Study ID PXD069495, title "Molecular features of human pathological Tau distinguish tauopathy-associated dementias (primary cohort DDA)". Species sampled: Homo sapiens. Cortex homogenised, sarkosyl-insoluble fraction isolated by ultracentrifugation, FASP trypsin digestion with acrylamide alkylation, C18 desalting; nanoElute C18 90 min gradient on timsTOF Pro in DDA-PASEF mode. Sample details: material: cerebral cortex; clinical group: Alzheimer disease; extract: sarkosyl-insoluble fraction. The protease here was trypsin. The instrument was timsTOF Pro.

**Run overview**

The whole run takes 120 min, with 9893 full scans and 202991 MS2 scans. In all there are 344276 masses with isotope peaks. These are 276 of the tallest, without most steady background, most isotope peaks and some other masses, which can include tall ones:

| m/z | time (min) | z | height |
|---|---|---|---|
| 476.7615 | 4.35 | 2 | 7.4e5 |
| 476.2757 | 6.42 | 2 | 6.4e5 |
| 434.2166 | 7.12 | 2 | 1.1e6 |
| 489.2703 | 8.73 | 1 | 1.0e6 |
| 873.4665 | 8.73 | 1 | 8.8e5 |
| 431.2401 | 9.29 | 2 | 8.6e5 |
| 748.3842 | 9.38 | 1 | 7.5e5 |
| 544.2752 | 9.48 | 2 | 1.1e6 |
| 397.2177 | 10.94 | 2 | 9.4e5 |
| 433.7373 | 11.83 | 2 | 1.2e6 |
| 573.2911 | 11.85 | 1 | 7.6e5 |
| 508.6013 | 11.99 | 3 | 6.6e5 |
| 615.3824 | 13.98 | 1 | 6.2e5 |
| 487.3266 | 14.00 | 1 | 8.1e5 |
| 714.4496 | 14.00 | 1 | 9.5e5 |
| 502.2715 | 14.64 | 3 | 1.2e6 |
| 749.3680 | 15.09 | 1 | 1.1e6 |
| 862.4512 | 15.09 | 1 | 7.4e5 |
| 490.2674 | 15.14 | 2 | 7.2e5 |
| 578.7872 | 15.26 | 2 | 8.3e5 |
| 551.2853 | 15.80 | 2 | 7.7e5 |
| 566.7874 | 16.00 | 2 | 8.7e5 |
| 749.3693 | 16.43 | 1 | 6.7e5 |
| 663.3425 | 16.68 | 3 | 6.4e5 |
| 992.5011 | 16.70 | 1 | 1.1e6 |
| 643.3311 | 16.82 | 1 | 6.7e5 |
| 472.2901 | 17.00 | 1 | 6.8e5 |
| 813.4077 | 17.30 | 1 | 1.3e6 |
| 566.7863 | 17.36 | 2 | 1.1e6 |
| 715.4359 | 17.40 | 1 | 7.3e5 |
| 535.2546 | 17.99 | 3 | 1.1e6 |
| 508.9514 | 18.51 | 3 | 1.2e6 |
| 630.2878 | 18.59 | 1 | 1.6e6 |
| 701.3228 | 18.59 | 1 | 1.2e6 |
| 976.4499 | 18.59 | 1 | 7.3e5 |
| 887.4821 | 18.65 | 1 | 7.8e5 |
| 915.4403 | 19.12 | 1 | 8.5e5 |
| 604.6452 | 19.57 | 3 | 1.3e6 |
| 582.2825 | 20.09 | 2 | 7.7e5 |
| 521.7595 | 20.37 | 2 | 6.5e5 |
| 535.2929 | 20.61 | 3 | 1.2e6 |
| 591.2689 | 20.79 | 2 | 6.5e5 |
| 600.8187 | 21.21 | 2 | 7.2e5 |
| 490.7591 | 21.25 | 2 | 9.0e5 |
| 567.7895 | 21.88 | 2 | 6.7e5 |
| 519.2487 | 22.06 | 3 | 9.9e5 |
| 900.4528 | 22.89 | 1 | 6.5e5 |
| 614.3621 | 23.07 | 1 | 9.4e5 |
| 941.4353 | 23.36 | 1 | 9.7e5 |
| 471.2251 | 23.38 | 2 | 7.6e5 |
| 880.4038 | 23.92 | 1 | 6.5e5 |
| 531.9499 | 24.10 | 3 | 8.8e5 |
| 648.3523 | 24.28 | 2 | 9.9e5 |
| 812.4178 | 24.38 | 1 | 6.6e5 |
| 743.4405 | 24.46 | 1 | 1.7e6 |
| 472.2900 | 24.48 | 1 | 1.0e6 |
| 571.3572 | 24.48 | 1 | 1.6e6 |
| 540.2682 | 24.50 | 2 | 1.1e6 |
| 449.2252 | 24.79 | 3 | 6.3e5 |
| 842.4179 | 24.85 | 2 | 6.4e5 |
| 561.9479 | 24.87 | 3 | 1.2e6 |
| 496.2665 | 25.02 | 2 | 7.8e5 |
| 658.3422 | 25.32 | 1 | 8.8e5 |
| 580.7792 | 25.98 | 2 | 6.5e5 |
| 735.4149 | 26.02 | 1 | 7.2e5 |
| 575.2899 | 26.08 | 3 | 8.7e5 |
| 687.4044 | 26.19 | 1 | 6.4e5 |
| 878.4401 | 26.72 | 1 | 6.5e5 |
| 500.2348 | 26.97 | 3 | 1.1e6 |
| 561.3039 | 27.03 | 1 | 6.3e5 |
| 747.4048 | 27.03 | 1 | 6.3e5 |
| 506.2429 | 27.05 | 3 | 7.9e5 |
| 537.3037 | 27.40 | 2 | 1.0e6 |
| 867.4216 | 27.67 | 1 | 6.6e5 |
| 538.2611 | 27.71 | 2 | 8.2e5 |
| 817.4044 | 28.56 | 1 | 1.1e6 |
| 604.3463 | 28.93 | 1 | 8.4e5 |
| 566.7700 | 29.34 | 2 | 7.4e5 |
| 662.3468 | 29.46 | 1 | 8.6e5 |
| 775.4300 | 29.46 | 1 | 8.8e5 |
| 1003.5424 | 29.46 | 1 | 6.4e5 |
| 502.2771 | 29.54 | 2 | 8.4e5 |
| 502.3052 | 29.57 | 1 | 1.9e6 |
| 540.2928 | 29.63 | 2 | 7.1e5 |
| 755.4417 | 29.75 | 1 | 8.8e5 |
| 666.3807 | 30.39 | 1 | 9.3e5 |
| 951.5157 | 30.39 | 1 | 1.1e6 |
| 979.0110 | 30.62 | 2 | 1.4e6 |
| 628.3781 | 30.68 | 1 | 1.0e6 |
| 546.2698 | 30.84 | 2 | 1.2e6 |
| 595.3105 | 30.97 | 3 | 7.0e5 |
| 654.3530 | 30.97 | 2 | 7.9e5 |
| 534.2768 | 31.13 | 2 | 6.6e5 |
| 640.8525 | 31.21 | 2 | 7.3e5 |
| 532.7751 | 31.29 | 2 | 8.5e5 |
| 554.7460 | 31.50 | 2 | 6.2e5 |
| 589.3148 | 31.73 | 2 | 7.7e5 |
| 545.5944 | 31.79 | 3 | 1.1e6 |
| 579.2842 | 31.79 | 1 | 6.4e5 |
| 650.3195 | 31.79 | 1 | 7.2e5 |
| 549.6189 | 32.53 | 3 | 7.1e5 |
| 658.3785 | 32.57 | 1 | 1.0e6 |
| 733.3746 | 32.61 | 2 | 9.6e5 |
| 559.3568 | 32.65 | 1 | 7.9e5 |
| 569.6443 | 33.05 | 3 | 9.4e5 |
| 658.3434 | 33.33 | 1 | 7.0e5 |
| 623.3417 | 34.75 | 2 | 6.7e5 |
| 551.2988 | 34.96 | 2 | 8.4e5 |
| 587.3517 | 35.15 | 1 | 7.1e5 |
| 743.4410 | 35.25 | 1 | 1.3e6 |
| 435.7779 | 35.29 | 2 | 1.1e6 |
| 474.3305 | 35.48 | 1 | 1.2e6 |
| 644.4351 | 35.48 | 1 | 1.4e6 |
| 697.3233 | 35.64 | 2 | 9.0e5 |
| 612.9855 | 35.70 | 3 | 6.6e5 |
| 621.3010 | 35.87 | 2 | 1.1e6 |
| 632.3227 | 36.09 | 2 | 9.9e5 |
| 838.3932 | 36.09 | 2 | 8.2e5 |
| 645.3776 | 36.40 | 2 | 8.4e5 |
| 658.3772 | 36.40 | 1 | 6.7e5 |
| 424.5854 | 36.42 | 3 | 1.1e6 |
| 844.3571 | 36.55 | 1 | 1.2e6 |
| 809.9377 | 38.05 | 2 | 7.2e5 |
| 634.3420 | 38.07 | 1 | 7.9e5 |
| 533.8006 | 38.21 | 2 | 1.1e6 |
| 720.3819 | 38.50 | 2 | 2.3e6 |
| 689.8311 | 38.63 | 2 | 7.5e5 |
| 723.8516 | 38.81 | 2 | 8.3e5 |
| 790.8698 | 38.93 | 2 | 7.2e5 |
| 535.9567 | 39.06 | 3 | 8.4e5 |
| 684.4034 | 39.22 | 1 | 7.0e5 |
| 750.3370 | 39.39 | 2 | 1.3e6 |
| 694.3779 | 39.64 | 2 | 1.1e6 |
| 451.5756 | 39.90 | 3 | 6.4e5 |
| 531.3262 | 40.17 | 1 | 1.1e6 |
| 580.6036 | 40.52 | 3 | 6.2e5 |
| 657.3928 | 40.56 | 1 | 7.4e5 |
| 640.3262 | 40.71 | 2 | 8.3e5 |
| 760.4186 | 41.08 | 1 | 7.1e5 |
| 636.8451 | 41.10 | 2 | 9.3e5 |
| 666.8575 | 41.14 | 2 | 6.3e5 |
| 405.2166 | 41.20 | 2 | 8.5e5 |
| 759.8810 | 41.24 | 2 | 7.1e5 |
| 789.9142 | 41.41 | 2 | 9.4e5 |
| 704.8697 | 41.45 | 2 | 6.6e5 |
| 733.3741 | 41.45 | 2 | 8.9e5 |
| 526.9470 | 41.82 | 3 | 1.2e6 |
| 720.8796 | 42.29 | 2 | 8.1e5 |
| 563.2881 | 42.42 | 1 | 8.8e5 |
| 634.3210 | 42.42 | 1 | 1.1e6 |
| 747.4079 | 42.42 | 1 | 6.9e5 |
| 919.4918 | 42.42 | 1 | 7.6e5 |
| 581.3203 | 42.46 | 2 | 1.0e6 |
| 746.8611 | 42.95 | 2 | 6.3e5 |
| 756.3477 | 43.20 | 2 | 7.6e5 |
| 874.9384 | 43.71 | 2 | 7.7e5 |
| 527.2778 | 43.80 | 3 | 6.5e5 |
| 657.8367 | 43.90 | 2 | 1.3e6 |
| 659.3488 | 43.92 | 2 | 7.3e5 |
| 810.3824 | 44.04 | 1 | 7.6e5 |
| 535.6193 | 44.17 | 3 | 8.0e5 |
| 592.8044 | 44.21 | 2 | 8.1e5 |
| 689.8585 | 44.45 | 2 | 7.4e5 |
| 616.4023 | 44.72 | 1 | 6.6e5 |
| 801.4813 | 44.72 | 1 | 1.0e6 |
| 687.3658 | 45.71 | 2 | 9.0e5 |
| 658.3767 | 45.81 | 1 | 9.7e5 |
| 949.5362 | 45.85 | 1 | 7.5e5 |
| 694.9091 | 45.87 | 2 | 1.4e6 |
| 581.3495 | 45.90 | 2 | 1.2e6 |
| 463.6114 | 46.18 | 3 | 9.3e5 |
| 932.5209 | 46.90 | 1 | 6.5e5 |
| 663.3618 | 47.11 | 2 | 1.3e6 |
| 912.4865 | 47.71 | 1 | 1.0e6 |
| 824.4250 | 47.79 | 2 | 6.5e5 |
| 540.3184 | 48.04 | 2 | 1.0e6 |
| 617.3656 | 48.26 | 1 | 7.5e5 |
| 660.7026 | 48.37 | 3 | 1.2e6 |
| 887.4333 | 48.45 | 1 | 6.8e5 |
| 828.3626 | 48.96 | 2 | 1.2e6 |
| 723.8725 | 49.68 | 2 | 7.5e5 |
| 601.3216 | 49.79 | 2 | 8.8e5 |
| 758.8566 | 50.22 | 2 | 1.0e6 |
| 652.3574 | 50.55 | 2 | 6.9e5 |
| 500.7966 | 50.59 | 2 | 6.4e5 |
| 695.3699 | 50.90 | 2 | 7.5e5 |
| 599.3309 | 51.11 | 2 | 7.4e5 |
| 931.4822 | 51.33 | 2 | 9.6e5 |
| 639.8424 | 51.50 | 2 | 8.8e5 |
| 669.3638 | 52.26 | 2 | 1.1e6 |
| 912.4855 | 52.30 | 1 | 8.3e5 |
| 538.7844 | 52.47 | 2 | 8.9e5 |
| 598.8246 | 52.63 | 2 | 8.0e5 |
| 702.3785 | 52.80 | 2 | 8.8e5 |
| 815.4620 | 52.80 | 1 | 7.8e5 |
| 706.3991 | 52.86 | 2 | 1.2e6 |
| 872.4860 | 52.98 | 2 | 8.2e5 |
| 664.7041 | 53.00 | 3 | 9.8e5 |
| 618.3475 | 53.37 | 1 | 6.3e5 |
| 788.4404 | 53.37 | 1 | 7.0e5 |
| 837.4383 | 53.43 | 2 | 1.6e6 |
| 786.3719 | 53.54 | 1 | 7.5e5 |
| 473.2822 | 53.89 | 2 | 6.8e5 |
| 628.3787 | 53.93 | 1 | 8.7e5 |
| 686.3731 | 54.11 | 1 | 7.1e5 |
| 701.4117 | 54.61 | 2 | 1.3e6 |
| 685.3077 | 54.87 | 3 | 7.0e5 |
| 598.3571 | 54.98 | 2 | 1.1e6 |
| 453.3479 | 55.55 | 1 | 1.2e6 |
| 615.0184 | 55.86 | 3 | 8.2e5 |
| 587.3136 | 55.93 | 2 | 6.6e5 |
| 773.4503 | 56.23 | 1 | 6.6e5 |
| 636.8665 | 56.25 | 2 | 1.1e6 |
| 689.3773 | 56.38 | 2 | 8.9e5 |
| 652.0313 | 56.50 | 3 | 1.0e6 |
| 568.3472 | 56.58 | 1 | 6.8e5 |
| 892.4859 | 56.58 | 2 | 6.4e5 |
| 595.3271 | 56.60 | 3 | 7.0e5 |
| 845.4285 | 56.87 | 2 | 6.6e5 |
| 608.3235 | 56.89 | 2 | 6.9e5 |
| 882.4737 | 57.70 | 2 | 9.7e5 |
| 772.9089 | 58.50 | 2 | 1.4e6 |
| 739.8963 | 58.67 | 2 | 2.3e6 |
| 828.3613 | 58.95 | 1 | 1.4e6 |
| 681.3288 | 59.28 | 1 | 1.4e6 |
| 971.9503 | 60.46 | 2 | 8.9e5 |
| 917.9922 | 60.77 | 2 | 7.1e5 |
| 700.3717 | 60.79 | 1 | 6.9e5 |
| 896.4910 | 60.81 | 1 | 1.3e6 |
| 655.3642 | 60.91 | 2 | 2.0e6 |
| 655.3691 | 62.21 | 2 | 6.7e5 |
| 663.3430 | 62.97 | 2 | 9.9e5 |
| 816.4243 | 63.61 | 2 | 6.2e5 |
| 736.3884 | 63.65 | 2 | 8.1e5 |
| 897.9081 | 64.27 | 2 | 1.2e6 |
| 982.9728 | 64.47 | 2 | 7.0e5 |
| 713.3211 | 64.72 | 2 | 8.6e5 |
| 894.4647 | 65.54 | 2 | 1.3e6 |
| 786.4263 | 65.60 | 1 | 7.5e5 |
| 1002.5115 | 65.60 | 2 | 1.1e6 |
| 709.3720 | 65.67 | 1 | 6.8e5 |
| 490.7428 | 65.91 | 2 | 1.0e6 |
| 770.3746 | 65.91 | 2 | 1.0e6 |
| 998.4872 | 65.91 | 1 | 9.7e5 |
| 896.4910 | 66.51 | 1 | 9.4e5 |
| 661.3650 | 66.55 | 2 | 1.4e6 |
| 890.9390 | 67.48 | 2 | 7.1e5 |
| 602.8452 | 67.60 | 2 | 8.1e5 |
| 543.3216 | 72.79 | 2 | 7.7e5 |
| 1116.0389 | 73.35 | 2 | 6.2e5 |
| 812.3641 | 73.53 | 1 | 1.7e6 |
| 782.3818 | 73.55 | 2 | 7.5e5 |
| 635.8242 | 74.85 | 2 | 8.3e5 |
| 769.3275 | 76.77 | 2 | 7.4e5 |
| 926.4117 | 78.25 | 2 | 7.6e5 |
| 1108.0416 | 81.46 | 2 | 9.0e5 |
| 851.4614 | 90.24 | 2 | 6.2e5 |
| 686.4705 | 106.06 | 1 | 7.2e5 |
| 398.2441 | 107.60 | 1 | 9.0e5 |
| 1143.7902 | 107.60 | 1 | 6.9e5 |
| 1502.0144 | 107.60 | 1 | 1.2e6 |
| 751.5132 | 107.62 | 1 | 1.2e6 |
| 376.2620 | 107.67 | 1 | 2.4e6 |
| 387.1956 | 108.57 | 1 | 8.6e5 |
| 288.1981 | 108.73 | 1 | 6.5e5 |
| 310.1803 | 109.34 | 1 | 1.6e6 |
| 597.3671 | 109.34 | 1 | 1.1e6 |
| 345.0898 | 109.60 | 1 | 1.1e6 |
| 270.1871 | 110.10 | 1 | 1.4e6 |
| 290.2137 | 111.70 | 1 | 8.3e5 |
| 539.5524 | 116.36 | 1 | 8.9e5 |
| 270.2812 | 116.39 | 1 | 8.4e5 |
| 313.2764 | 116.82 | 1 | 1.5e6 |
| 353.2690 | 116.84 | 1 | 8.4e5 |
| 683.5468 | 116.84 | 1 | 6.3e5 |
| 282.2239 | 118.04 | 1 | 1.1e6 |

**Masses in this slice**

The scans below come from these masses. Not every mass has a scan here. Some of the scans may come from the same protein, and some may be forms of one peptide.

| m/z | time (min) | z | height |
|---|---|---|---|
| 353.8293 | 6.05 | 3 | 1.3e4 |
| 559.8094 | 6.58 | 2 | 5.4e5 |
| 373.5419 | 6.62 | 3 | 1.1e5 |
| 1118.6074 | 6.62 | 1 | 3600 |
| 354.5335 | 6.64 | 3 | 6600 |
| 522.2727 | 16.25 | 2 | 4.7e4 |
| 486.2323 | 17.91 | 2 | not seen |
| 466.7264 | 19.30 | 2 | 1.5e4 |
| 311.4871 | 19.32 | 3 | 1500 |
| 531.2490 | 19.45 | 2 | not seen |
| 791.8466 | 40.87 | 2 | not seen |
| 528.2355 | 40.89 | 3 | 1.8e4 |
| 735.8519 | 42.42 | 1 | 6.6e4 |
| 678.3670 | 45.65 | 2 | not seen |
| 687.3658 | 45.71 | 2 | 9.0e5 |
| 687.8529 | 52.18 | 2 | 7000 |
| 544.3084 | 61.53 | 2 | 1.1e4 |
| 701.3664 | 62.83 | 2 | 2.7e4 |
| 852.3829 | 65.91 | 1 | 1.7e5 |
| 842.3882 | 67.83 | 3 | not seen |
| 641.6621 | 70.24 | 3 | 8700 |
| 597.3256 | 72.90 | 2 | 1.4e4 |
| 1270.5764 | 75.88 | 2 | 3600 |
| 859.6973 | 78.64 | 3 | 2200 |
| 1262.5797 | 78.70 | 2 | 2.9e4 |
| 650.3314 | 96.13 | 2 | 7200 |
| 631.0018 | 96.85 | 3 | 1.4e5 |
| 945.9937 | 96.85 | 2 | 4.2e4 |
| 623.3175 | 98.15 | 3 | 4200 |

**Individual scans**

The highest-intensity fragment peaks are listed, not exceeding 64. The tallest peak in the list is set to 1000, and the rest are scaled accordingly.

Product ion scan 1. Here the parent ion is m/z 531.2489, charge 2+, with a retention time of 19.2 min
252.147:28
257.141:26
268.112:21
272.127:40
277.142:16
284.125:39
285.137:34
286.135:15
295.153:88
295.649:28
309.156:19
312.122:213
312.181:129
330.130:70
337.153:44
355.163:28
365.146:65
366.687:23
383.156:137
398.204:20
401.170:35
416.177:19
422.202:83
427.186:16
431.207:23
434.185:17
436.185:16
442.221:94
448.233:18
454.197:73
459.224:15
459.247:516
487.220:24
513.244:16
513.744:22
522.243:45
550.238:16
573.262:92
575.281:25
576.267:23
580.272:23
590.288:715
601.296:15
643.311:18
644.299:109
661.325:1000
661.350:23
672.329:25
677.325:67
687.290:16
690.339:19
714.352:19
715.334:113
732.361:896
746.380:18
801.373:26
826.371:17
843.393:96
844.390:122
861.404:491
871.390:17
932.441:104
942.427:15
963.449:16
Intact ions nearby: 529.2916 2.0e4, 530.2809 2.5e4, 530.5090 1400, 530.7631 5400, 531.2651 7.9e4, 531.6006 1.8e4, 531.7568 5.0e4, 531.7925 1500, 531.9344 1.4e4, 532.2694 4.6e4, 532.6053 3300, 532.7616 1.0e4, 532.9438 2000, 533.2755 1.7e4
Peaks accounted for:
257.141,int. FH-CO
272.127,int. AEA
285.137,int. FH
295.153,y2-NH3
295.649,y4++
312.122,b3-H2O
312.181,y2
330.130,b3
366.687,y6++
383.156,b4-H2O
401.170,b4
416.177,int. MFH
422.202,y7-H2O++
431.207,y7++
442.221,y3-NH3
454.197,b5-H2O
459.247,y3
522.243,precursor-H2O++
573.262,y4-NH3
590.288,y4
644.299,y5-NH3
661.325,y5
715.334,y6-NH3
732.361,y6
843.393,y7-H2O
844.390,y7-NH3
861.404,y7
932.441,y8
Call: EAEAAMFHR
Conf.: high

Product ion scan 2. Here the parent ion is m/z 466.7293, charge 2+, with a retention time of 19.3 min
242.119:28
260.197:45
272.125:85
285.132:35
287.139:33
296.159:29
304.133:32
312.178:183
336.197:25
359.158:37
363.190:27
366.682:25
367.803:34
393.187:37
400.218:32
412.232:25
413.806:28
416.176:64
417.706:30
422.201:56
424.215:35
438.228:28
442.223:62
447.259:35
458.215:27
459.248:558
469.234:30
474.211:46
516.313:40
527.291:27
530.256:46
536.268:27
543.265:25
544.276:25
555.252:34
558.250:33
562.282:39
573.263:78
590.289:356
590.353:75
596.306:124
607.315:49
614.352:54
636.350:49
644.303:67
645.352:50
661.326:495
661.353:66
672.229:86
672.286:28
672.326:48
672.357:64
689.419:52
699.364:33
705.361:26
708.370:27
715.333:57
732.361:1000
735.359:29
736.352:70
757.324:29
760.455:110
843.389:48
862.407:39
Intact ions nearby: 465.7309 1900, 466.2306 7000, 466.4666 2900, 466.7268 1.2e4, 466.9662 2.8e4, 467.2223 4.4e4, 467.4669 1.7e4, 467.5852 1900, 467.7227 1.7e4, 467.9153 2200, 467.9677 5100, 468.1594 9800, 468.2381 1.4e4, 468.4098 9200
Compared with scan 1, this peptide measures about 129.04 Da lighter. Shared peaks include that scan's y2, y3, y4, y5, y6 and y6++. Moved by the same mass: that scan's b4 to 272.125 (b3 here).
Peaks accounted for:
272.125,b3
312.178,y2
366.682,y6++
416.176,int. MFH
422.201,y7-H2O++
442.223,y3-NH3
458.215,precursor-NH3++
459.248,y3
573.263,y4-NH3
590.289,y4
644.303,y5-NH3
661.326,y5
715.333,y6-NH3
732.361,y6
843.389,y7-H2O
Call: AEAAMFHR
Conf.: high

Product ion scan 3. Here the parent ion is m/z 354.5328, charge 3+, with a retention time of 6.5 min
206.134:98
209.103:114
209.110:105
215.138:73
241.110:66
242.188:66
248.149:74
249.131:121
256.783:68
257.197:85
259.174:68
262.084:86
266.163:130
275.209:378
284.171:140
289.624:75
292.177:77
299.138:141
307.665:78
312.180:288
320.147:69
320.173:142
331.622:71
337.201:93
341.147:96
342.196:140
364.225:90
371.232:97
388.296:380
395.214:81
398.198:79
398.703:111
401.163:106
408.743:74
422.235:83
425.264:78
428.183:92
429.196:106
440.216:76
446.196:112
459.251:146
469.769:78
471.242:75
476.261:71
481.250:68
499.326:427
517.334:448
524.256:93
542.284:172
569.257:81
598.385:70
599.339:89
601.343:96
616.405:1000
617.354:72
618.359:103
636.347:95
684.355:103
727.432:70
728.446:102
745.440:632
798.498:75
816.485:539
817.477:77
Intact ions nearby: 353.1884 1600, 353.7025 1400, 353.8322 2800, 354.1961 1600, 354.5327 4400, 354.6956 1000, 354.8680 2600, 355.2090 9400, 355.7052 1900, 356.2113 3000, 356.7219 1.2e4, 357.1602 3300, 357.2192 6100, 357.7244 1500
Peaks accounted for:
242.188,int. LK
257.197,y2-H2O
259.174,y4++
275.209,y2
299.138,b4-H2O
364.225,y6-H2O++
371.232,int. ELK
388.296,y3
408.743,y7++
428.183,b5-H2O
429.196,int. AEVE
446.196,b5
499.326,y4-H2O
517.334,y4
598.385,y5-H2O
616.405,y5
727.432,y6-H2O
745.440,y6
816.485,y7
Call: SGTAEVELKK
Conf.: high

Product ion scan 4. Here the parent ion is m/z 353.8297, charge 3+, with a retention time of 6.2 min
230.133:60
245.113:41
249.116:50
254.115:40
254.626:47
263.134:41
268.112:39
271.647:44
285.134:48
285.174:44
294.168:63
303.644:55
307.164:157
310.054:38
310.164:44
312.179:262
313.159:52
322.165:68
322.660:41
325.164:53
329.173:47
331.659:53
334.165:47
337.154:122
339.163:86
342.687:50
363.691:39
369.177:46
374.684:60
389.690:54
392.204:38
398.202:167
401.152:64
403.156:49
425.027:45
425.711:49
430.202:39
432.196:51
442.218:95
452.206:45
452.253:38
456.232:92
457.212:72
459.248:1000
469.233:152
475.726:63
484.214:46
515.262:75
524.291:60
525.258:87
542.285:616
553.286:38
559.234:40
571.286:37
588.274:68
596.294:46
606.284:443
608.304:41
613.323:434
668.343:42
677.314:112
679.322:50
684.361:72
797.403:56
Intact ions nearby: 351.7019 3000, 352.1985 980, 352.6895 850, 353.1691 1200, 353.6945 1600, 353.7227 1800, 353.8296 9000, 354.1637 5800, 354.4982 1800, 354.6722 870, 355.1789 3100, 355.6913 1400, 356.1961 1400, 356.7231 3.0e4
Relative to scan 1, this peptide measures about 2.02 Da lighter. Shared peaks include that scan's y2 and y3. Moved by the same mass, divided by the ion's charge: that scan's y7++ to 430.202.
Peaks accounted for:
254.115,int. AE(-18.01)A
271.647,y4-CH4SO++
294.168,y2-H2O
303.644,y4++
307.164,y5-CH4SO++
312.179,y2
339.163,y5++
374.684,y6++
398.202,y7-CH4SO++
401.152,int. E(-18.01)AAM(+15.99)
430.202,y7++
442.218,y3-NH3
457.212,y8-NH3++
459.248,y3
542.285,y4-CH4SO
588.274,y4-H2O
606.284,y4
613.323,y5-CH4SO
677.314,y5
684.361,y6-CH4SO
Call: EAE(-18.01)AAM(+15.99)FHR
Conf.: medium
Lower-ranked matches: E(-18.01)AEAAM(+15.99)FHR [very low]

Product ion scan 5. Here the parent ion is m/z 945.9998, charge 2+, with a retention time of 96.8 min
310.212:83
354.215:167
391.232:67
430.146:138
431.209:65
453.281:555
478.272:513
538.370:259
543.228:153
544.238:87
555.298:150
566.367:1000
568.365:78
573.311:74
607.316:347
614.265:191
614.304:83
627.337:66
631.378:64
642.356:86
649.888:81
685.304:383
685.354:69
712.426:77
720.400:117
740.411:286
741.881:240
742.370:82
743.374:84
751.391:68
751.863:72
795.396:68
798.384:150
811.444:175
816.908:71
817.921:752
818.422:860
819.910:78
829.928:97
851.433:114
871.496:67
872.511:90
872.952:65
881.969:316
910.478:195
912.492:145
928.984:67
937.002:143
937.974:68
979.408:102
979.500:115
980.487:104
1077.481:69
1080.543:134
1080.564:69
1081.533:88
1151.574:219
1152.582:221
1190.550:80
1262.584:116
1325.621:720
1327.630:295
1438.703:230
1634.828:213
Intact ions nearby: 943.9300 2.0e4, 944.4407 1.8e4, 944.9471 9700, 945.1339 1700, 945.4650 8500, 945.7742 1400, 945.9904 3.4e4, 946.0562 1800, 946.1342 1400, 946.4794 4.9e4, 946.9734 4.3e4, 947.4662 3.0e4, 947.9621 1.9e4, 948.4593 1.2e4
Peaks accounted for:
310.212,int. PVI
354.215,b4
391.232,y3
453.281,b5
478.272,y4
538.370,a6
555.298,int. PVIC(+71.04)A
566.367,b6
607.316,y5
720.400,y6
740.411,b7
741.881,b14-H2O++
742.370,b14-NH3++
811.444,b8
817.921,y14++
818.422,y14++ isotope
851.433,y7
872.952,b16++
881.969,y15++
910.478,y16++
912.492,b9
937.002,precursor-H2O++
979.500,y8
1080.543,y9
1151.574,y10
1152.582,y10 isotope
1325.621,y11
1438.703,y12
1634.828,y14
Call: AGKPVIC(+71.04)ATQMLESMIK
Conf.: high

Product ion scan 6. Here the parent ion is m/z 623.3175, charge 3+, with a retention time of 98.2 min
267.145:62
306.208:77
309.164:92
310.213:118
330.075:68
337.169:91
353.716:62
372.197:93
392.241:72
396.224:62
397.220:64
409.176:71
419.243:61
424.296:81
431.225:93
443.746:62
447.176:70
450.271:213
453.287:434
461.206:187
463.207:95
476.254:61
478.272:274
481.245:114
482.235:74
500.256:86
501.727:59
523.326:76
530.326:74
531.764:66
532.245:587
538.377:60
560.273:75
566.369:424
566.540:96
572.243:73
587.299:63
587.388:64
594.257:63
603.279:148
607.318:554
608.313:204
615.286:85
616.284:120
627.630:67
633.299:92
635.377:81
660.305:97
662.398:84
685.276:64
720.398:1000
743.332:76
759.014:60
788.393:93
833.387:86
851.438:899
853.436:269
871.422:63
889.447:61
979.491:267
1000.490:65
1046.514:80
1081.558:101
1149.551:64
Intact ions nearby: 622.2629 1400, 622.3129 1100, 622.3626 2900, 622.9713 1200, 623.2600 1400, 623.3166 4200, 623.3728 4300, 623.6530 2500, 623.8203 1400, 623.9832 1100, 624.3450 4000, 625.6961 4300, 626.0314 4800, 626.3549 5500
Compared with scan 5, the neutral mass is about 23.05 Da lighter. Shared peaks include scan 5's b5, b6, y4, y5, y6, y7 and y8. Shifted by that mass: that scan's b8 to 788.393, b9 to 889.447.
Peaks accounted for:
310.213,int. PVI
453.287,b5
461.206,int. PVIC(+47.98)
478.272,y4
481.245,y8-H2O++
500.256,b10-H2O++
531.764,y9-H2O++
532.245,int. PVIC(+47.98)A
566.369,b6
607.318,y5
720.398,y6
788.393,b8
851.438,y7
871.422,b9-H2O
889.447,b9
979.491,y8
1000.490,b10-NH3
Call: AGKPVIC(+47.98)ATQMLESMIK
Conf.: fairly high

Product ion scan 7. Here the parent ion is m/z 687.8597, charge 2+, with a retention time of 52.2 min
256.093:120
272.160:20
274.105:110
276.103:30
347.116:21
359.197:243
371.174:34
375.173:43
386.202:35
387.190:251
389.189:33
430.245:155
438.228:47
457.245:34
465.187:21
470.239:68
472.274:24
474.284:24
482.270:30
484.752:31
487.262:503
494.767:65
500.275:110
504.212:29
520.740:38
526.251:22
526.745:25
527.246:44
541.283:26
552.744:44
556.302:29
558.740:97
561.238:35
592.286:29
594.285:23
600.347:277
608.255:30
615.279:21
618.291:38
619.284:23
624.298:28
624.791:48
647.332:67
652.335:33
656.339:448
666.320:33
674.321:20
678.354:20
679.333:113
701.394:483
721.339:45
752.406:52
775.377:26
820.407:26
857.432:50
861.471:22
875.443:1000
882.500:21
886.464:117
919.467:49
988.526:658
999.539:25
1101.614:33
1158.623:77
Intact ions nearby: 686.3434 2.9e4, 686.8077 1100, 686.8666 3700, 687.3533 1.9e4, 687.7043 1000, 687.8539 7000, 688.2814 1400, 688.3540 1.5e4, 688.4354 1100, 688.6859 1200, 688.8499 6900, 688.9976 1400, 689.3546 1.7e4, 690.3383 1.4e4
Peaks accounted for:
256.093,b3-H2O
272.160,int. TGI
274.105,b3
276.103,int. C(+71.04)T
359.197,a4
371.174,int. IC(+71.04)T-H2O
387.190,b4
389.189,int. IC(+71.04)T
430.245,y4
438.228,y8++
470.239,y5-NH3
482.270,b5-H2O
487.262,y5
494.767,y9++
500.275,b5
600.347,y6
674.321,b6
679.333,precursor-NH3++
701.394,y7
775.377,b7
857.432,y8-H2O
875.443,y8
988.526,y9
1101.614,y10
1158.623,y11
Call: N(+0.98)TGIIC(+71.04)TIGPASR
Conf.: high

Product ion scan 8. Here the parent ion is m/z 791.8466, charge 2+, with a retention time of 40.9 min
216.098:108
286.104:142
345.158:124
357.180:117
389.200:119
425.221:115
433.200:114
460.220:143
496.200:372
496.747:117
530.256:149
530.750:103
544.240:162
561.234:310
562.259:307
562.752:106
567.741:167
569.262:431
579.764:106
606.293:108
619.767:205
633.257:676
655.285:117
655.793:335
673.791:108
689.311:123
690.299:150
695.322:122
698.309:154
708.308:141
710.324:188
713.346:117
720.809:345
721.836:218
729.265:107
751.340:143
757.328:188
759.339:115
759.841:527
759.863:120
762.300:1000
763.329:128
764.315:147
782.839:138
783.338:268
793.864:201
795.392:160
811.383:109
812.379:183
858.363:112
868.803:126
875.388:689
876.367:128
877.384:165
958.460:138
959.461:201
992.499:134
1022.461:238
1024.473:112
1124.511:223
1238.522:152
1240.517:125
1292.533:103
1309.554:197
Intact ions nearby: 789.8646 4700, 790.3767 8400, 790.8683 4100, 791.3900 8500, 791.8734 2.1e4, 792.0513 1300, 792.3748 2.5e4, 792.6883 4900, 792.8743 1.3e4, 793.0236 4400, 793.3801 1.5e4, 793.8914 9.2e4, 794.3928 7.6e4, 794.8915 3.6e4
Peaks accounted for:
345.158,b4
496.200,y3
530.256,y8-CH4SO++
544.240,b10++
561.234,b6
562.259,y8++
569.262,y4-CH4SO
619.767,y9++
633.257,y4
655.285,y10++
690.299,b7-H2O
708.308,b7
720.809,y11++
759.841,precursor-CH4SO++
762.300,y5
782.839,precursor-H2O++
783.338,precursor-NH3++
811.383,y6-CH4SO
858.363,y6-NH3
875.388,y6
958.460,y7-CH4SO
1022.461,y7
1238.522,y9
1292.533,y10-NH3
1309.554,y10
Call: AAMADTFLEHM(+15.99)C(+71.04)R
Conf.: high

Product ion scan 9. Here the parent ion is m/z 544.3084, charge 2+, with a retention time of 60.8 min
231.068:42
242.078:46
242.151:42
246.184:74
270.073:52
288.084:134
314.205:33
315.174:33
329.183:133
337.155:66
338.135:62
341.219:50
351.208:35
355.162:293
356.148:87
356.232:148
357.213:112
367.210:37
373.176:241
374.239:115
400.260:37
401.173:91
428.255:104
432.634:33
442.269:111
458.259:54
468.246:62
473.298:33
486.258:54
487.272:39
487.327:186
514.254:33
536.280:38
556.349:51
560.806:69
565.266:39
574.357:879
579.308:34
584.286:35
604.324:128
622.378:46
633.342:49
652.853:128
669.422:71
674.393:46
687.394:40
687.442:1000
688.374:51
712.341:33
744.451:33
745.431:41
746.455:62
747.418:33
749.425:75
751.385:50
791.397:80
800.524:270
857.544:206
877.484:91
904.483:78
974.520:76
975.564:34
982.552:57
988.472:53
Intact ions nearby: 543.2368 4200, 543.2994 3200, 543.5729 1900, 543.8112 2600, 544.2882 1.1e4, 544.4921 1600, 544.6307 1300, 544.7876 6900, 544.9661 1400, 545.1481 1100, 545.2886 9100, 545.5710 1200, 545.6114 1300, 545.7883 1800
Peaks accounted for:
242.151,int. LQ
246.184,y2
270.073,b3-H2O
288.084,b3
329.183,int. SLQ
341.219,int. LQV
356.232,y3-H2O
357.213,y3-NH3
373.176,a4
374.239,y3
401.173,b4
428.255,int. SLQV
442.269,int. ISLQ
486.258,a5
487.327,y4
514.254,b5
556.349,y5-H2O
574.357,y5
669.422,y6-H2O
687.442,y6
800.524,y7
857.544,y8
Call: DDGLISLQVK
Conf.: high

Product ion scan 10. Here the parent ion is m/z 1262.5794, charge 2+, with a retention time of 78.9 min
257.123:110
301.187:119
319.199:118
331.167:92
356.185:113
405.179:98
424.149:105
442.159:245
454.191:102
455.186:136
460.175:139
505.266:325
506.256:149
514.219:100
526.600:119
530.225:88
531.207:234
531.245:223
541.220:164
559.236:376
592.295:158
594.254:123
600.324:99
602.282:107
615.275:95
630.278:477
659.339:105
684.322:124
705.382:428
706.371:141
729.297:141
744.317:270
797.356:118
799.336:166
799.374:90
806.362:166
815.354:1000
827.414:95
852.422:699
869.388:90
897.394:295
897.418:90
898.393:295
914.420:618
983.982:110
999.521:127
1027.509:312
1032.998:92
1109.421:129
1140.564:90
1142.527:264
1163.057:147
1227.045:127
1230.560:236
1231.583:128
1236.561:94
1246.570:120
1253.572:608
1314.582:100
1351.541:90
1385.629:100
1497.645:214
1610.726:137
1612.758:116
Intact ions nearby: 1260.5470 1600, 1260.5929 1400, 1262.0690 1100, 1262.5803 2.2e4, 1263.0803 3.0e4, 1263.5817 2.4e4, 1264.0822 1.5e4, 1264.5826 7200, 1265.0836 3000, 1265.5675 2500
Peaks accounted for:
257.123,int. ANA
301.187,y3-H2O
319.199,y3
405.179,int. M(+15.99)LSG
442.159,b5-H2O
460.175,b5
505.266,y5
531.245,a6
541.220,b6-H2O
559.236,b6
592.295,y6
602.282,a7
630.278,b7
705.382,y7
744.317,b8
797.356,b9-H2O
815.354,b9
852.422,y8
897.394,b10-NH3
898.393,b10-NH3 isotope
914.420,b10
1027.509,b11
1032.998,y20++
1142.527,b12
1227.045,y24++
1236.561,y11-H2O
1253.572,precursor-H2O++
1385.629,b15
1497.645,y14
1610.726,y15
Call: AEGSDVANAVLDGADC(+71.04)IM(+15.99)LSGETAK
Conf.: high

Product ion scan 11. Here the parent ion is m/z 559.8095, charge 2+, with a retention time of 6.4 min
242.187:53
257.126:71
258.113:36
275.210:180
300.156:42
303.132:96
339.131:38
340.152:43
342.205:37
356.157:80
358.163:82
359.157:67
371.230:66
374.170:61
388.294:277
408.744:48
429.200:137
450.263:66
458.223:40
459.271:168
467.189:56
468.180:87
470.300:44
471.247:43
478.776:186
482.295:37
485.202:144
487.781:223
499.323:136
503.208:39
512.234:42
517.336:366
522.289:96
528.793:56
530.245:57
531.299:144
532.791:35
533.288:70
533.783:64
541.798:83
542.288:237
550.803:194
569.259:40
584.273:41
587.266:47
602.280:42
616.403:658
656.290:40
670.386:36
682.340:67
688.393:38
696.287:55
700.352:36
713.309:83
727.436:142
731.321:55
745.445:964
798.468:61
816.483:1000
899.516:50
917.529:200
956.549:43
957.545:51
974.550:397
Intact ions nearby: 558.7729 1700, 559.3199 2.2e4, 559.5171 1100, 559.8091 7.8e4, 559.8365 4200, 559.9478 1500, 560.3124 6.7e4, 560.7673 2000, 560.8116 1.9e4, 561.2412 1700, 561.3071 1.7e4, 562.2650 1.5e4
Against scan 3, this peptide measures about 57.03 Da heavier. Recurring here: scan 3's y2, y3, y4, y5, y6, y7 and y7++.
Peaks accounted for:
242.187,int. LK
275.210,y2
300.156,int. AEV
303.132,b4
340.152,int. EVE-H2O
342.205,int. VEL
356.157,b5-H2O
358.163,int. EVE
359.157,int. GTAE
371.230,int. ELK
374.170,b5
388.294,y3
408.744,y7++
429.200,int. AEVE
450.263,y8-H2O++
459.271,y8++
470.300,int. VELK
471.247,int. EVEL
478.776,y9-H2O++
485.202,b6-H2O
487.781,y9++
499.323,y4-H2O
503.208,b6
517.336,y4
522.289,y10-H2O++
531.299,y10++
550.803,precursor-H2O++
584.273,b7-H2O
602.280,b7
616.403,y5
713.309,b8-H2O
727.436,y6-H2O
731.321,b8
745.445,y6
798.468,y7-H2O
816.483,y7
899.516,y8-H2O
917.529,y8
956.549,y9-H2O
957.545,y9-H2O isotope
974.550,y9
Call: GSGTAEVELKK
Conf.: high

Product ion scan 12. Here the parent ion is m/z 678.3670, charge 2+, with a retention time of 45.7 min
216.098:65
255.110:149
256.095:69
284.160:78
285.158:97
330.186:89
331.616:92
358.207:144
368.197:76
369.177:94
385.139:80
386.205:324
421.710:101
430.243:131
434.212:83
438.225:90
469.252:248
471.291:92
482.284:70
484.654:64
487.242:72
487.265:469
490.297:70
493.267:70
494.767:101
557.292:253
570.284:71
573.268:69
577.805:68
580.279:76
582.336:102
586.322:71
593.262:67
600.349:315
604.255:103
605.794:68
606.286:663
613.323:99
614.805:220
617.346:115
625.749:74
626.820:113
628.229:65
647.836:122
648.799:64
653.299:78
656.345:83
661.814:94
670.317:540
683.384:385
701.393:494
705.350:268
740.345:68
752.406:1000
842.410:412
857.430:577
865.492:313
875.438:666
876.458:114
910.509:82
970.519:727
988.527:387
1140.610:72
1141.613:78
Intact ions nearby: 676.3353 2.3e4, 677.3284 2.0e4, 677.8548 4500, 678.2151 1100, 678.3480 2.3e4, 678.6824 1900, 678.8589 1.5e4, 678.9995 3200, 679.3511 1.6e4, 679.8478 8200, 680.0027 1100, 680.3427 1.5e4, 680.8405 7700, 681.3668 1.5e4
Peaks accounted for: none
Call: unidentified

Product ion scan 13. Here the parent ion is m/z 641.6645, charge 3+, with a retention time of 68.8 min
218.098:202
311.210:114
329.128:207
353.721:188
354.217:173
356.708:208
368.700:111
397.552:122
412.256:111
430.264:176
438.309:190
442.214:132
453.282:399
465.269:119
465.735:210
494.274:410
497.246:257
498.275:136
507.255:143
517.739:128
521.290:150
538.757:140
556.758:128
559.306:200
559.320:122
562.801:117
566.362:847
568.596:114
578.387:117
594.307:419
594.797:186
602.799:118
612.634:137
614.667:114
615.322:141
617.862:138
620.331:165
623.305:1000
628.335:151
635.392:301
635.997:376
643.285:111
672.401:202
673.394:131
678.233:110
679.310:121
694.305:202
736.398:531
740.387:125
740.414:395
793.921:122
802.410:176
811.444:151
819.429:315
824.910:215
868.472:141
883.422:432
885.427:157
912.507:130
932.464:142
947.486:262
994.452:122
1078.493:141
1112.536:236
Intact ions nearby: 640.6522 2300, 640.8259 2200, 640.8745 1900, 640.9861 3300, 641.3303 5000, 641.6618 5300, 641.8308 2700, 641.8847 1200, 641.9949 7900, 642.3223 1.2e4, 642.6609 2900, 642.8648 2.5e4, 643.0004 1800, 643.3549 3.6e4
Against scan 5, the neutral mass is about 31.99 Da heavier. Shared peaks include scan 5's b4, b5, b6, b7, b8 and b9. Moved by the same mass: scan 5's y7 to 883.422, y9 to 1112.536.
Peaks accounted for:
354.217,b4
368.700,y6++
430.264,y4-CH4SO
438.309,int. KPVI
442.214,y7++
453.282,b5
494.274,y4
497.246,y8-H2O++
559.306,y5-CH4SO
566.362,b6
594.307,b11++
620.331,precursor-CH4SO+++
623.305,y5
635.997,precursor-NH3+++
679.310,y11++
736.398,y6
740.414,b7
811.444,b8
819.429,y7-CH4SO
824.910,y14-H2O++
883.422,y7
912.507,b9
947.486,y8-CH4SO
994.452,y8-NH3
1112.536,y9
Call: AGKPVIC(+71.04)ATQM(+15.99)LESM(+15.99)IK
Conf.: high

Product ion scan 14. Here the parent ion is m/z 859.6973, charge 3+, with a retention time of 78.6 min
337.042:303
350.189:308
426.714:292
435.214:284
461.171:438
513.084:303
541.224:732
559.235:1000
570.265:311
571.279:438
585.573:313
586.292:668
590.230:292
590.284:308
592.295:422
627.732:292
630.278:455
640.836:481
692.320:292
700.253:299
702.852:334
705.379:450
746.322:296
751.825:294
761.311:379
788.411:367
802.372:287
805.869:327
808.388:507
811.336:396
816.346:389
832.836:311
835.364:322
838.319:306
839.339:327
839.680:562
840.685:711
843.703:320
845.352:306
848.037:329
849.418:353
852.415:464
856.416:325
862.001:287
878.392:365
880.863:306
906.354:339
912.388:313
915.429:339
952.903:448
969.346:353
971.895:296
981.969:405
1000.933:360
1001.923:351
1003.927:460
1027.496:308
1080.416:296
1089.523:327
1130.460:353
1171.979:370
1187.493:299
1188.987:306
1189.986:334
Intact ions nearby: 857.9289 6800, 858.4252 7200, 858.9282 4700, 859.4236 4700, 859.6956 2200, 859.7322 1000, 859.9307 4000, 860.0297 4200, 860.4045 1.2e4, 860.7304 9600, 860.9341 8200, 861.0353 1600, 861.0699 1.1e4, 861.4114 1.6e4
Peaks accounted for:
426.714,y8++
513.084,b5
570.265,y10++
592.295,y6
705.379,y7
788.411,y8-CH4SO
805.869,y15++
852.415,y8
1080.416,b11
1188.987,y23++
Call: AEGSDVANAVLDGADC(+71.04)IM(+15.99)LSGETAK with an iron(III) ion in place of three protons (+52.911 Da) (unlocalised)
Conf.: low

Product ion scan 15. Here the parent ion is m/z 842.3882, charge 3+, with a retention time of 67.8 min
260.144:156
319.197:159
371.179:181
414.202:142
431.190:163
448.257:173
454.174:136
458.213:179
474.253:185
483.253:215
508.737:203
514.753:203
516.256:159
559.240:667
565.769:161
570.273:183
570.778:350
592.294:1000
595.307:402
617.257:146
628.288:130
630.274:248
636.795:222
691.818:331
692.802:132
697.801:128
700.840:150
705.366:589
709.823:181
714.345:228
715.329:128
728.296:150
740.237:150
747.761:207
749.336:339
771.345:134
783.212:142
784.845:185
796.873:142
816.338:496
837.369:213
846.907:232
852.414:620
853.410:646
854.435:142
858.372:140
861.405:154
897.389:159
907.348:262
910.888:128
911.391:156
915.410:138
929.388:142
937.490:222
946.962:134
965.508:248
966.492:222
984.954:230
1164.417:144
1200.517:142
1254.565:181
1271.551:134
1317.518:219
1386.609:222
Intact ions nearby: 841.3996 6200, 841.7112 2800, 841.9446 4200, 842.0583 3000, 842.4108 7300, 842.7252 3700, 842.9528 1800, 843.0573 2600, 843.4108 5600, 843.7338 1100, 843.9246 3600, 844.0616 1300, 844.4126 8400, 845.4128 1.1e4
Compared with scan 10, this peptide measures about 1.00 Da heavier. The peaks in common include scan 10's b6, b7, y3, y6, y7 and y8. Shifted by that mass: scan 10's b9 to 816.338, b10 to 915.410, b15 to 1386.609.
Peaks accounted for:
319.197,y3
474.253,y9-H2O++
483.253,y9++
559.240,b6
570.273,y10++
592.294,y6
630.274,b7
691.818,y13++
705.366,y7
749.336,y14++
796.873,y15-H2O++
816.338,b9
846.907,y16-NH3++
852.414,y8
853.410,y8 isotope
897.389,b10-H2O
915.410,b10
965.508,y9
1200.517,b13
1254.565,y11
1271.551,b14
1386.609,b15
Call: AEGSDVAN(+0.98)AVLDGADC(+71.04)IM(+15.99)LSGETAK
Conf.: fairly high

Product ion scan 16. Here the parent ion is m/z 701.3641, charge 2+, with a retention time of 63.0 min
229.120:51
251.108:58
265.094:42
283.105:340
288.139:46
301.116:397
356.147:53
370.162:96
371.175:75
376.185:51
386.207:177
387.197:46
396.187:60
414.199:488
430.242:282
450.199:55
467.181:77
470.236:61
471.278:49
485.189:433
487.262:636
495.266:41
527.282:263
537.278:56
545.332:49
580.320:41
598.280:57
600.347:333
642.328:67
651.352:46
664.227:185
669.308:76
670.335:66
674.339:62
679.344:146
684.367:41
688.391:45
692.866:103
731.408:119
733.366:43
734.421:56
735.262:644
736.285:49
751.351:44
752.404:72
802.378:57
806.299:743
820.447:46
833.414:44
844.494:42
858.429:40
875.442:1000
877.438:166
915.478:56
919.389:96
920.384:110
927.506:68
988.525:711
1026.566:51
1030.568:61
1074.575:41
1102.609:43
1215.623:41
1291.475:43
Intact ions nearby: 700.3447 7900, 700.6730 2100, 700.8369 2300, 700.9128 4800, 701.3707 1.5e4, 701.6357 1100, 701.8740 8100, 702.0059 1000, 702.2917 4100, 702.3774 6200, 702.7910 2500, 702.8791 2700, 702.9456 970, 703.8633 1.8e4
Relative to scan 7, the neutral mass is about 27.01 Da heavier. Shared peaks include that scan's y4, y5, y6, y8 and y9. Moved by the same mass: that scan's b3 to 301.116, b4 to 414.199, b5 to 527.282, b7 to 802.378.
Peaks accounted for:
283.105,b3-H2O
288.139,int. IC(+71.04)
301.116,b3
386.207,a4
396.187,b4-H2O
414.199,b4
430.242,y4
470.236,y5-NH3
487.262,y5
527.282,b5
600.347,y6
684.367,y7-NH3
802.378,b7
875.442,y8
988.525,y9
Call: (+27.99)-NTGIIC(+71.04)TIGPASR
Conf.: fairly high

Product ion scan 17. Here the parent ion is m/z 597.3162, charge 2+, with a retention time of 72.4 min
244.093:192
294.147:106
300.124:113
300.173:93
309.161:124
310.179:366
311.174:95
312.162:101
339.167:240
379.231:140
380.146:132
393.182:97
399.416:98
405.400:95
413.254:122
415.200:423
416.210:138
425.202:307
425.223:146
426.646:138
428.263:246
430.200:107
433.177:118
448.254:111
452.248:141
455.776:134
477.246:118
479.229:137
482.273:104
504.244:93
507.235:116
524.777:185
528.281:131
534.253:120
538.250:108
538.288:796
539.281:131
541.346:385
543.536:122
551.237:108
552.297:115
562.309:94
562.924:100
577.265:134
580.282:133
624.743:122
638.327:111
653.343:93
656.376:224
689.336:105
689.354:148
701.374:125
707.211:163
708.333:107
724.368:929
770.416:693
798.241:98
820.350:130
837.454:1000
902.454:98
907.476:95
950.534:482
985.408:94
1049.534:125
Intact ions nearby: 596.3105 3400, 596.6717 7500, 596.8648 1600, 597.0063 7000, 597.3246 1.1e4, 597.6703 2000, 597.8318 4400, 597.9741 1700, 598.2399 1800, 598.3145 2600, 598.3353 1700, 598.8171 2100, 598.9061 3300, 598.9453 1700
Peaks accounted for:
244.093,b2
310.179,y2
339.167,b3-H2O
413.254,int. ILW
415.200,int. WLD
425.202,y3
452.248,b4-H2O
528.281,int. LWLD
538.288,y4
638.327,b5-H2O
724.368,y5
837.454,y6
950.534,y7
Call: ENILWLDYK
Conf.: high

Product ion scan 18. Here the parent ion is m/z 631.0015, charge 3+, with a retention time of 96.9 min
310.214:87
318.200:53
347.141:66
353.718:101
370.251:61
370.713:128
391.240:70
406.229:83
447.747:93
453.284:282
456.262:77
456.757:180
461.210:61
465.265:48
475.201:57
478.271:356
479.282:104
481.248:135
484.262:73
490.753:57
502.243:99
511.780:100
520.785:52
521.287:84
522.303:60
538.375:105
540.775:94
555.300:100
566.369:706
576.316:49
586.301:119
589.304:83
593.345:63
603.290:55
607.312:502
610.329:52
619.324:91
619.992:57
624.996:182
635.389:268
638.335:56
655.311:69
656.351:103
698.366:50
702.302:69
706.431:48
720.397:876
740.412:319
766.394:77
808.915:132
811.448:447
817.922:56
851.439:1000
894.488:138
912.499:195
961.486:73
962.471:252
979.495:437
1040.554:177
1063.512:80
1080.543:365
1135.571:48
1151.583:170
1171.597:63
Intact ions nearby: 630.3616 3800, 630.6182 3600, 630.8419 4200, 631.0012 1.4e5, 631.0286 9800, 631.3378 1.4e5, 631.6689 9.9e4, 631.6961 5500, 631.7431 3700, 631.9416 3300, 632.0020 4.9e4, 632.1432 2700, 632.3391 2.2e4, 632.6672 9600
Same neutral mass as scan 5, at another charge and at about the same time. The peaks in common include that scan's y4, y5, y6, y7, y8, y9, y10 and y14++.
Peaks accounted for:
310.214,int. PVI
347.141,int. C(+71.04)AT
370.713,b7++
391.240,y3
406.229,b8++
447.747,b9-H2O++
453.284,b5
456.757,b9++
461.210,int. MLES
475.201,int. C(+71.04)ATQ
478.271,y4
481.248,y8-H2O++
484.262,int. PVIC(+71.04)
511.780,b10-H2O++
520.785,b10++
538.375,a6
540.775,y9++
555.300,int. PVIC(+71.04)A
566.369,b6
586.301,b11++
589.304,y5-H2O
607.312,y5
624.996,precursor-H2O+++
698.366,b13-H2O++
720.397,y6
740.412,b7
808.915,y14-H2O++
811.448,b8
817.922,y14++
851.439,y7
894.488,b9-H2O
912.499,b9
961.486,y8-H2O
962.471,y8-NH3
979.495,y8
1040.554,b10
1063.512,y9-NH3
1080.543,y9
1151.583,y10
1171.597,b11
Call: AGKPVIC(+71.04)ATQMLESMIK
Conf.: high

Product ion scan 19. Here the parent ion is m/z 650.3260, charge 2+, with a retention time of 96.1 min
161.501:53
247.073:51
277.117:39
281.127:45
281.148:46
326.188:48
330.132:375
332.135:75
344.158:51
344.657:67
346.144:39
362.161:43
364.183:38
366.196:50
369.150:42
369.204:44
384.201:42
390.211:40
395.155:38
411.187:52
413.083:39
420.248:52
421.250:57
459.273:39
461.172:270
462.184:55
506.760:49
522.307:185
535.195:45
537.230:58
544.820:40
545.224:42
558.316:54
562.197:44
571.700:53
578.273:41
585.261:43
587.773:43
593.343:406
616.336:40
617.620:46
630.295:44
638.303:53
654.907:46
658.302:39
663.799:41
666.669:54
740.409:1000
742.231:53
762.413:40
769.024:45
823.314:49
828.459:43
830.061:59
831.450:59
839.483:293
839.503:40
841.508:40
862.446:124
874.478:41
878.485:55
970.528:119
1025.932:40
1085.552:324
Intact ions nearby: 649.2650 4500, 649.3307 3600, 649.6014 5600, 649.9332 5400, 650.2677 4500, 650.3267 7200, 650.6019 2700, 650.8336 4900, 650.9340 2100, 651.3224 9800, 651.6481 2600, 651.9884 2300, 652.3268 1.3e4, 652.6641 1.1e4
Peaks accounted for:
330.132,b3
346.144,int. VDM
420.248,y7++
461.172,b4
522.307,y4
593.343,y5
740.409,y6
839.483,y7
970.528,y8
1085.552,y9
Call: DVDMVFASFIR
Conf.: high

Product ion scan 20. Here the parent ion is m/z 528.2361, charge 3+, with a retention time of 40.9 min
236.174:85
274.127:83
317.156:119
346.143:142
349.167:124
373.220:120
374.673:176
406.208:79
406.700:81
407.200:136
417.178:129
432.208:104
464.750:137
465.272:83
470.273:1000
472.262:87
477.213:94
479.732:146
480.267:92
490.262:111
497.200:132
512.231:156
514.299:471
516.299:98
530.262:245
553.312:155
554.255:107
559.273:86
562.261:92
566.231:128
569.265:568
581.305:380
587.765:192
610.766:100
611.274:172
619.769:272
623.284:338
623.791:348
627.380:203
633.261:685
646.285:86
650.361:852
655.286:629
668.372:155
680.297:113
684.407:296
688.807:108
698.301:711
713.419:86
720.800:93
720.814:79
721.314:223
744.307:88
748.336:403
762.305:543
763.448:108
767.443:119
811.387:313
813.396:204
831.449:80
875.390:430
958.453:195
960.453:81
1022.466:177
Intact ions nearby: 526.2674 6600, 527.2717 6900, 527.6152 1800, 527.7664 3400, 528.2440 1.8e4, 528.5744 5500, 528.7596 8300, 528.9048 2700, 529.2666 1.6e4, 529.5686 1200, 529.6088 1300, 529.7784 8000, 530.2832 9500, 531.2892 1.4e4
The same neutral mass as scan 8, at another charge and at about the same time. Recurring here: that scan's y4, y5, y6, y7, y8++, y9++, y10++ and y11++.
Peaks accounted for:
274.127,b3
349.167,y2
562.261,y8++
569.265,y4-CH4SO
610.766,y9-H2O++
619.769,y9++
633.261,y4
646.285,y10-H2O++
655.286,y10++
688.807,y11-CH4SO++
720.800,y11++
762.305,y5
811.387,y6-CH4SO
875.390,y6
958.453,y7-CH4SO
1022.466,y7
Call: AAMADTFLEHM(+15.99)C(+71.04)R
Conf.: fairly high

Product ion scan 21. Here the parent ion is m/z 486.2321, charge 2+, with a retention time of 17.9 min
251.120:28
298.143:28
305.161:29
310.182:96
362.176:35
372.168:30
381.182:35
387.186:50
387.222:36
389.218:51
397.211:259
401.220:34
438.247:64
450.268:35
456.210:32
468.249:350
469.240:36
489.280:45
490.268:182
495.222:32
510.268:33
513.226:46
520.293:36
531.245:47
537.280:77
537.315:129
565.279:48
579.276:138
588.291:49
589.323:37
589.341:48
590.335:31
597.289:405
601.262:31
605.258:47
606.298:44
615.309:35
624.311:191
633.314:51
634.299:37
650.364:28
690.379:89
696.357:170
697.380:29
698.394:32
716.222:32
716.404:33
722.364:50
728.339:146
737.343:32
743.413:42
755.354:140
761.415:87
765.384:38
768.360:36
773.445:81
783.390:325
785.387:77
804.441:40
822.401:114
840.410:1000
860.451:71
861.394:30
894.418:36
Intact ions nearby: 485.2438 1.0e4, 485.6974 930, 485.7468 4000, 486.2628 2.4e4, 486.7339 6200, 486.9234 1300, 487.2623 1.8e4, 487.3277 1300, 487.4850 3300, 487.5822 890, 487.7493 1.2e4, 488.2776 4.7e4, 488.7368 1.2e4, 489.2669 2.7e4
Peaks accounted for:
310.182,y2
387.186,int. SVEA
397.211,y3
468.249,y4
579.276,y5-H2O
597.289,y5
696.357,y6
765.384,y7-H2O
783.390,y7
822.401,y8-H2O
840.410,y8
Call: MGSVEASYK
Conf.: high

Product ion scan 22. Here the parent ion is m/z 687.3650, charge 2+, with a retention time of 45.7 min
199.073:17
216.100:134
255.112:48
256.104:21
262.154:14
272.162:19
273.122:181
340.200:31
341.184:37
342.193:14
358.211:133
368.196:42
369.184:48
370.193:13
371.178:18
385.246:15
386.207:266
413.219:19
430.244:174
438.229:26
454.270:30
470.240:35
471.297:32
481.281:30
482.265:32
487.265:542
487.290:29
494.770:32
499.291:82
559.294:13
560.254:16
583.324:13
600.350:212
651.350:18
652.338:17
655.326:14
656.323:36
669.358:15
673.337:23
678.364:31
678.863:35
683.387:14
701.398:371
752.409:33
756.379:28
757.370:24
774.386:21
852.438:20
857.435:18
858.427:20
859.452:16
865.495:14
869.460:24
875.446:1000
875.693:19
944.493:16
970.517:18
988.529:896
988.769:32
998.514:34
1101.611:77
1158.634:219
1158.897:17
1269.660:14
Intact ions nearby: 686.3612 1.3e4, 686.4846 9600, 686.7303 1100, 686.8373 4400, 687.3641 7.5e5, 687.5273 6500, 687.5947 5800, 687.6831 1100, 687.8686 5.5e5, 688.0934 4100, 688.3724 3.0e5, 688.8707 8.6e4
Against scan 7, the neutral mass is about 0.99 Da lighter. Shared peaks include that scan's y6, y7, y8, y8++, y9, y9++, y10 and y11. Shifted by that mass: scan 7's b3 to 273.122, b4 to 386.207, b5 to 499.291, b6 to 673.337, b7 to 774.386.
Peaks accounted for:
199.073,b2-NH3
216.100,b2
255.112,b3-H2O
262.154,y2
272.162,int. TGI
273.122,b3
358.211,a4
368.196,b4-H2O
369.184,b4-NH3
385.246,int. TGII
386.207,b4
413.219,y4-NH3
430.244,y4
438.229,y8++
470.240,y5-NH3
471.297,a5
481.281,b5-H2O
482.265,b5-NH3
487.265,y5
494.770,y9++
499.291,b5
583.324,y6-NH3
600.350,y6
655.326,b6-H2O
673.337,b6
678.364,precursor-H2O++
678.863,precursor-H2O++ isotope
683.387,y7-H2O
701.398,y7
756.379,b7-H2O
774.386,b7
857.435,y8-H2O
858.427,y8-NH3
869.460,b8-H2O
875.446,y8
944.493,b9
970.517,y9-H2O
988.529,y9
1101.611,y10
1158.634,y11
Call: NTGIIC(+71.04)TIGPASR
Conf.: high

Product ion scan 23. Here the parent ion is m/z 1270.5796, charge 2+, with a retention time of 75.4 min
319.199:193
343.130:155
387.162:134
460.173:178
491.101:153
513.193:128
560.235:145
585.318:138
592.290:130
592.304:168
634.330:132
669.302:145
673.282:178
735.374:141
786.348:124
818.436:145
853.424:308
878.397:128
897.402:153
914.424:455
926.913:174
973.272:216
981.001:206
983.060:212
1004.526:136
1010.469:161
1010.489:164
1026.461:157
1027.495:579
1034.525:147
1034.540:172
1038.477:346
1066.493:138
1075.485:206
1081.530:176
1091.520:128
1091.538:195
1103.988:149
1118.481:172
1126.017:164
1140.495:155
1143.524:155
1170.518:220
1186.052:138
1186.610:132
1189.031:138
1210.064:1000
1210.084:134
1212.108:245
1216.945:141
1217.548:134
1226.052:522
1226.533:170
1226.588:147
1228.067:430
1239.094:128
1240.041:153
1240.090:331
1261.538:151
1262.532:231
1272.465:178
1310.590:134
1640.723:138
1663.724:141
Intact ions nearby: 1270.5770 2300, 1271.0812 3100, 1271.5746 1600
Peaks accounted for: none
Call: no confident match

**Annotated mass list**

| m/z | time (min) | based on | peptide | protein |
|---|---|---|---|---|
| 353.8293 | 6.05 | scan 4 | EAE(-18.01)AAM(+15.99)FHR (site uncertain) | a variant or close relative of PKM |
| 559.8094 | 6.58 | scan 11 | GSGTAEVELKK | PKM |
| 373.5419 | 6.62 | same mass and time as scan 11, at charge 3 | GSGTAEVELKK | PKM |
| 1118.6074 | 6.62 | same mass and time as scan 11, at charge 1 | GSGTAEVELKK | PKM |
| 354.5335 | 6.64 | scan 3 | SGTAEVELKK | PKM |
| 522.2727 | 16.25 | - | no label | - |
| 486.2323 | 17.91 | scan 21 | MGSVEASYK | a variant or close relative of PKM |
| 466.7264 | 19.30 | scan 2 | AEAAMFHR | a variant or close relative of PKM |
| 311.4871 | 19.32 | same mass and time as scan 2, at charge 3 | AEAAMFHR | a variant or close relative of PKM |
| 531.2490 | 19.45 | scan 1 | EAEAAMFHR | a variant or close relative of PKM |
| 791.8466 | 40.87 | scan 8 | AAMADTFLEHM(+15.99)C(+71.04)R | PKM |
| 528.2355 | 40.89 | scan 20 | AAMADTFLEHM(+15.99)C(+71.04)R | PKM |
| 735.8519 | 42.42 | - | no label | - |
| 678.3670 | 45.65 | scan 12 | no label | - |
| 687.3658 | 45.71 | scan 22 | NTGIIC(+71.04)TIGPASR | PKM |
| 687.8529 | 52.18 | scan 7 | N(+0.98)TGIIC(+71.04)TIGPASR | PKM |
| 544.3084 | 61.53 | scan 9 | DDGLISLQVK | PKM |
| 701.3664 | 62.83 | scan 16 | (+27.99)-NTGIIC(+71.04)TIGPASR | PKM |
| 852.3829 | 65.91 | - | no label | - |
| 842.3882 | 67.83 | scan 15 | AEGSDVAN(+0.98)AVLDGADC(+71.04)IM(+15.99)LSGETAK | PKM |
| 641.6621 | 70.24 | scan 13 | AGKPVIC(+71.04)ATQM(+15.99)LESM(+15.99)IK | PKM |
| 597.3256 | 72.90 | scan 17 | ENILWLDYK | PKM |
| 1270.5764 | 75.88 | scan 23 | no label | - |
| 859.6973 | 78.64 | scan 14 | AEGSDVANAVLDGADC(+71.04)IM(+15.99)LSGETAK, carrying an iron(III) ion in place of three protons (+52.911 Da) at an undetermined site (only a guess) | PKM, if the peptide is right |
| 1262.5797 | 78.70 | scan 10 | AEGSDVANAVLDGADC(+71.04)IM(+15.99)LSGETAK | PKM |
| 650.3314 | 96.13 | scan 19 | DVDMVFASFIR | PKM |
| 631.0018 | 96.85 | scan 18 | AGKPVIC(+71.04)ATQMLESMIK | PKM |
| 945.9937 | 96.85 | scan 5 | AGKPVIC(+71.04)ATQMLESMIK | PKM |
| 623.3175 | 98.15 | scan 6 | AGKPVIC(+47.98)ATQMLESMIK | PKM |

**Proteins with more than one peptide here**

- Scans 1, 2, 3, 4, 5, 6, 7, 8, 9, 10, 11, 13, 15, 16, 17, 18, 19, 20, 21 and 22: 12 peptides of Pyruvate kinase PKM (PKM, P14618) or of its close relatives. Scan 14 may belong here too.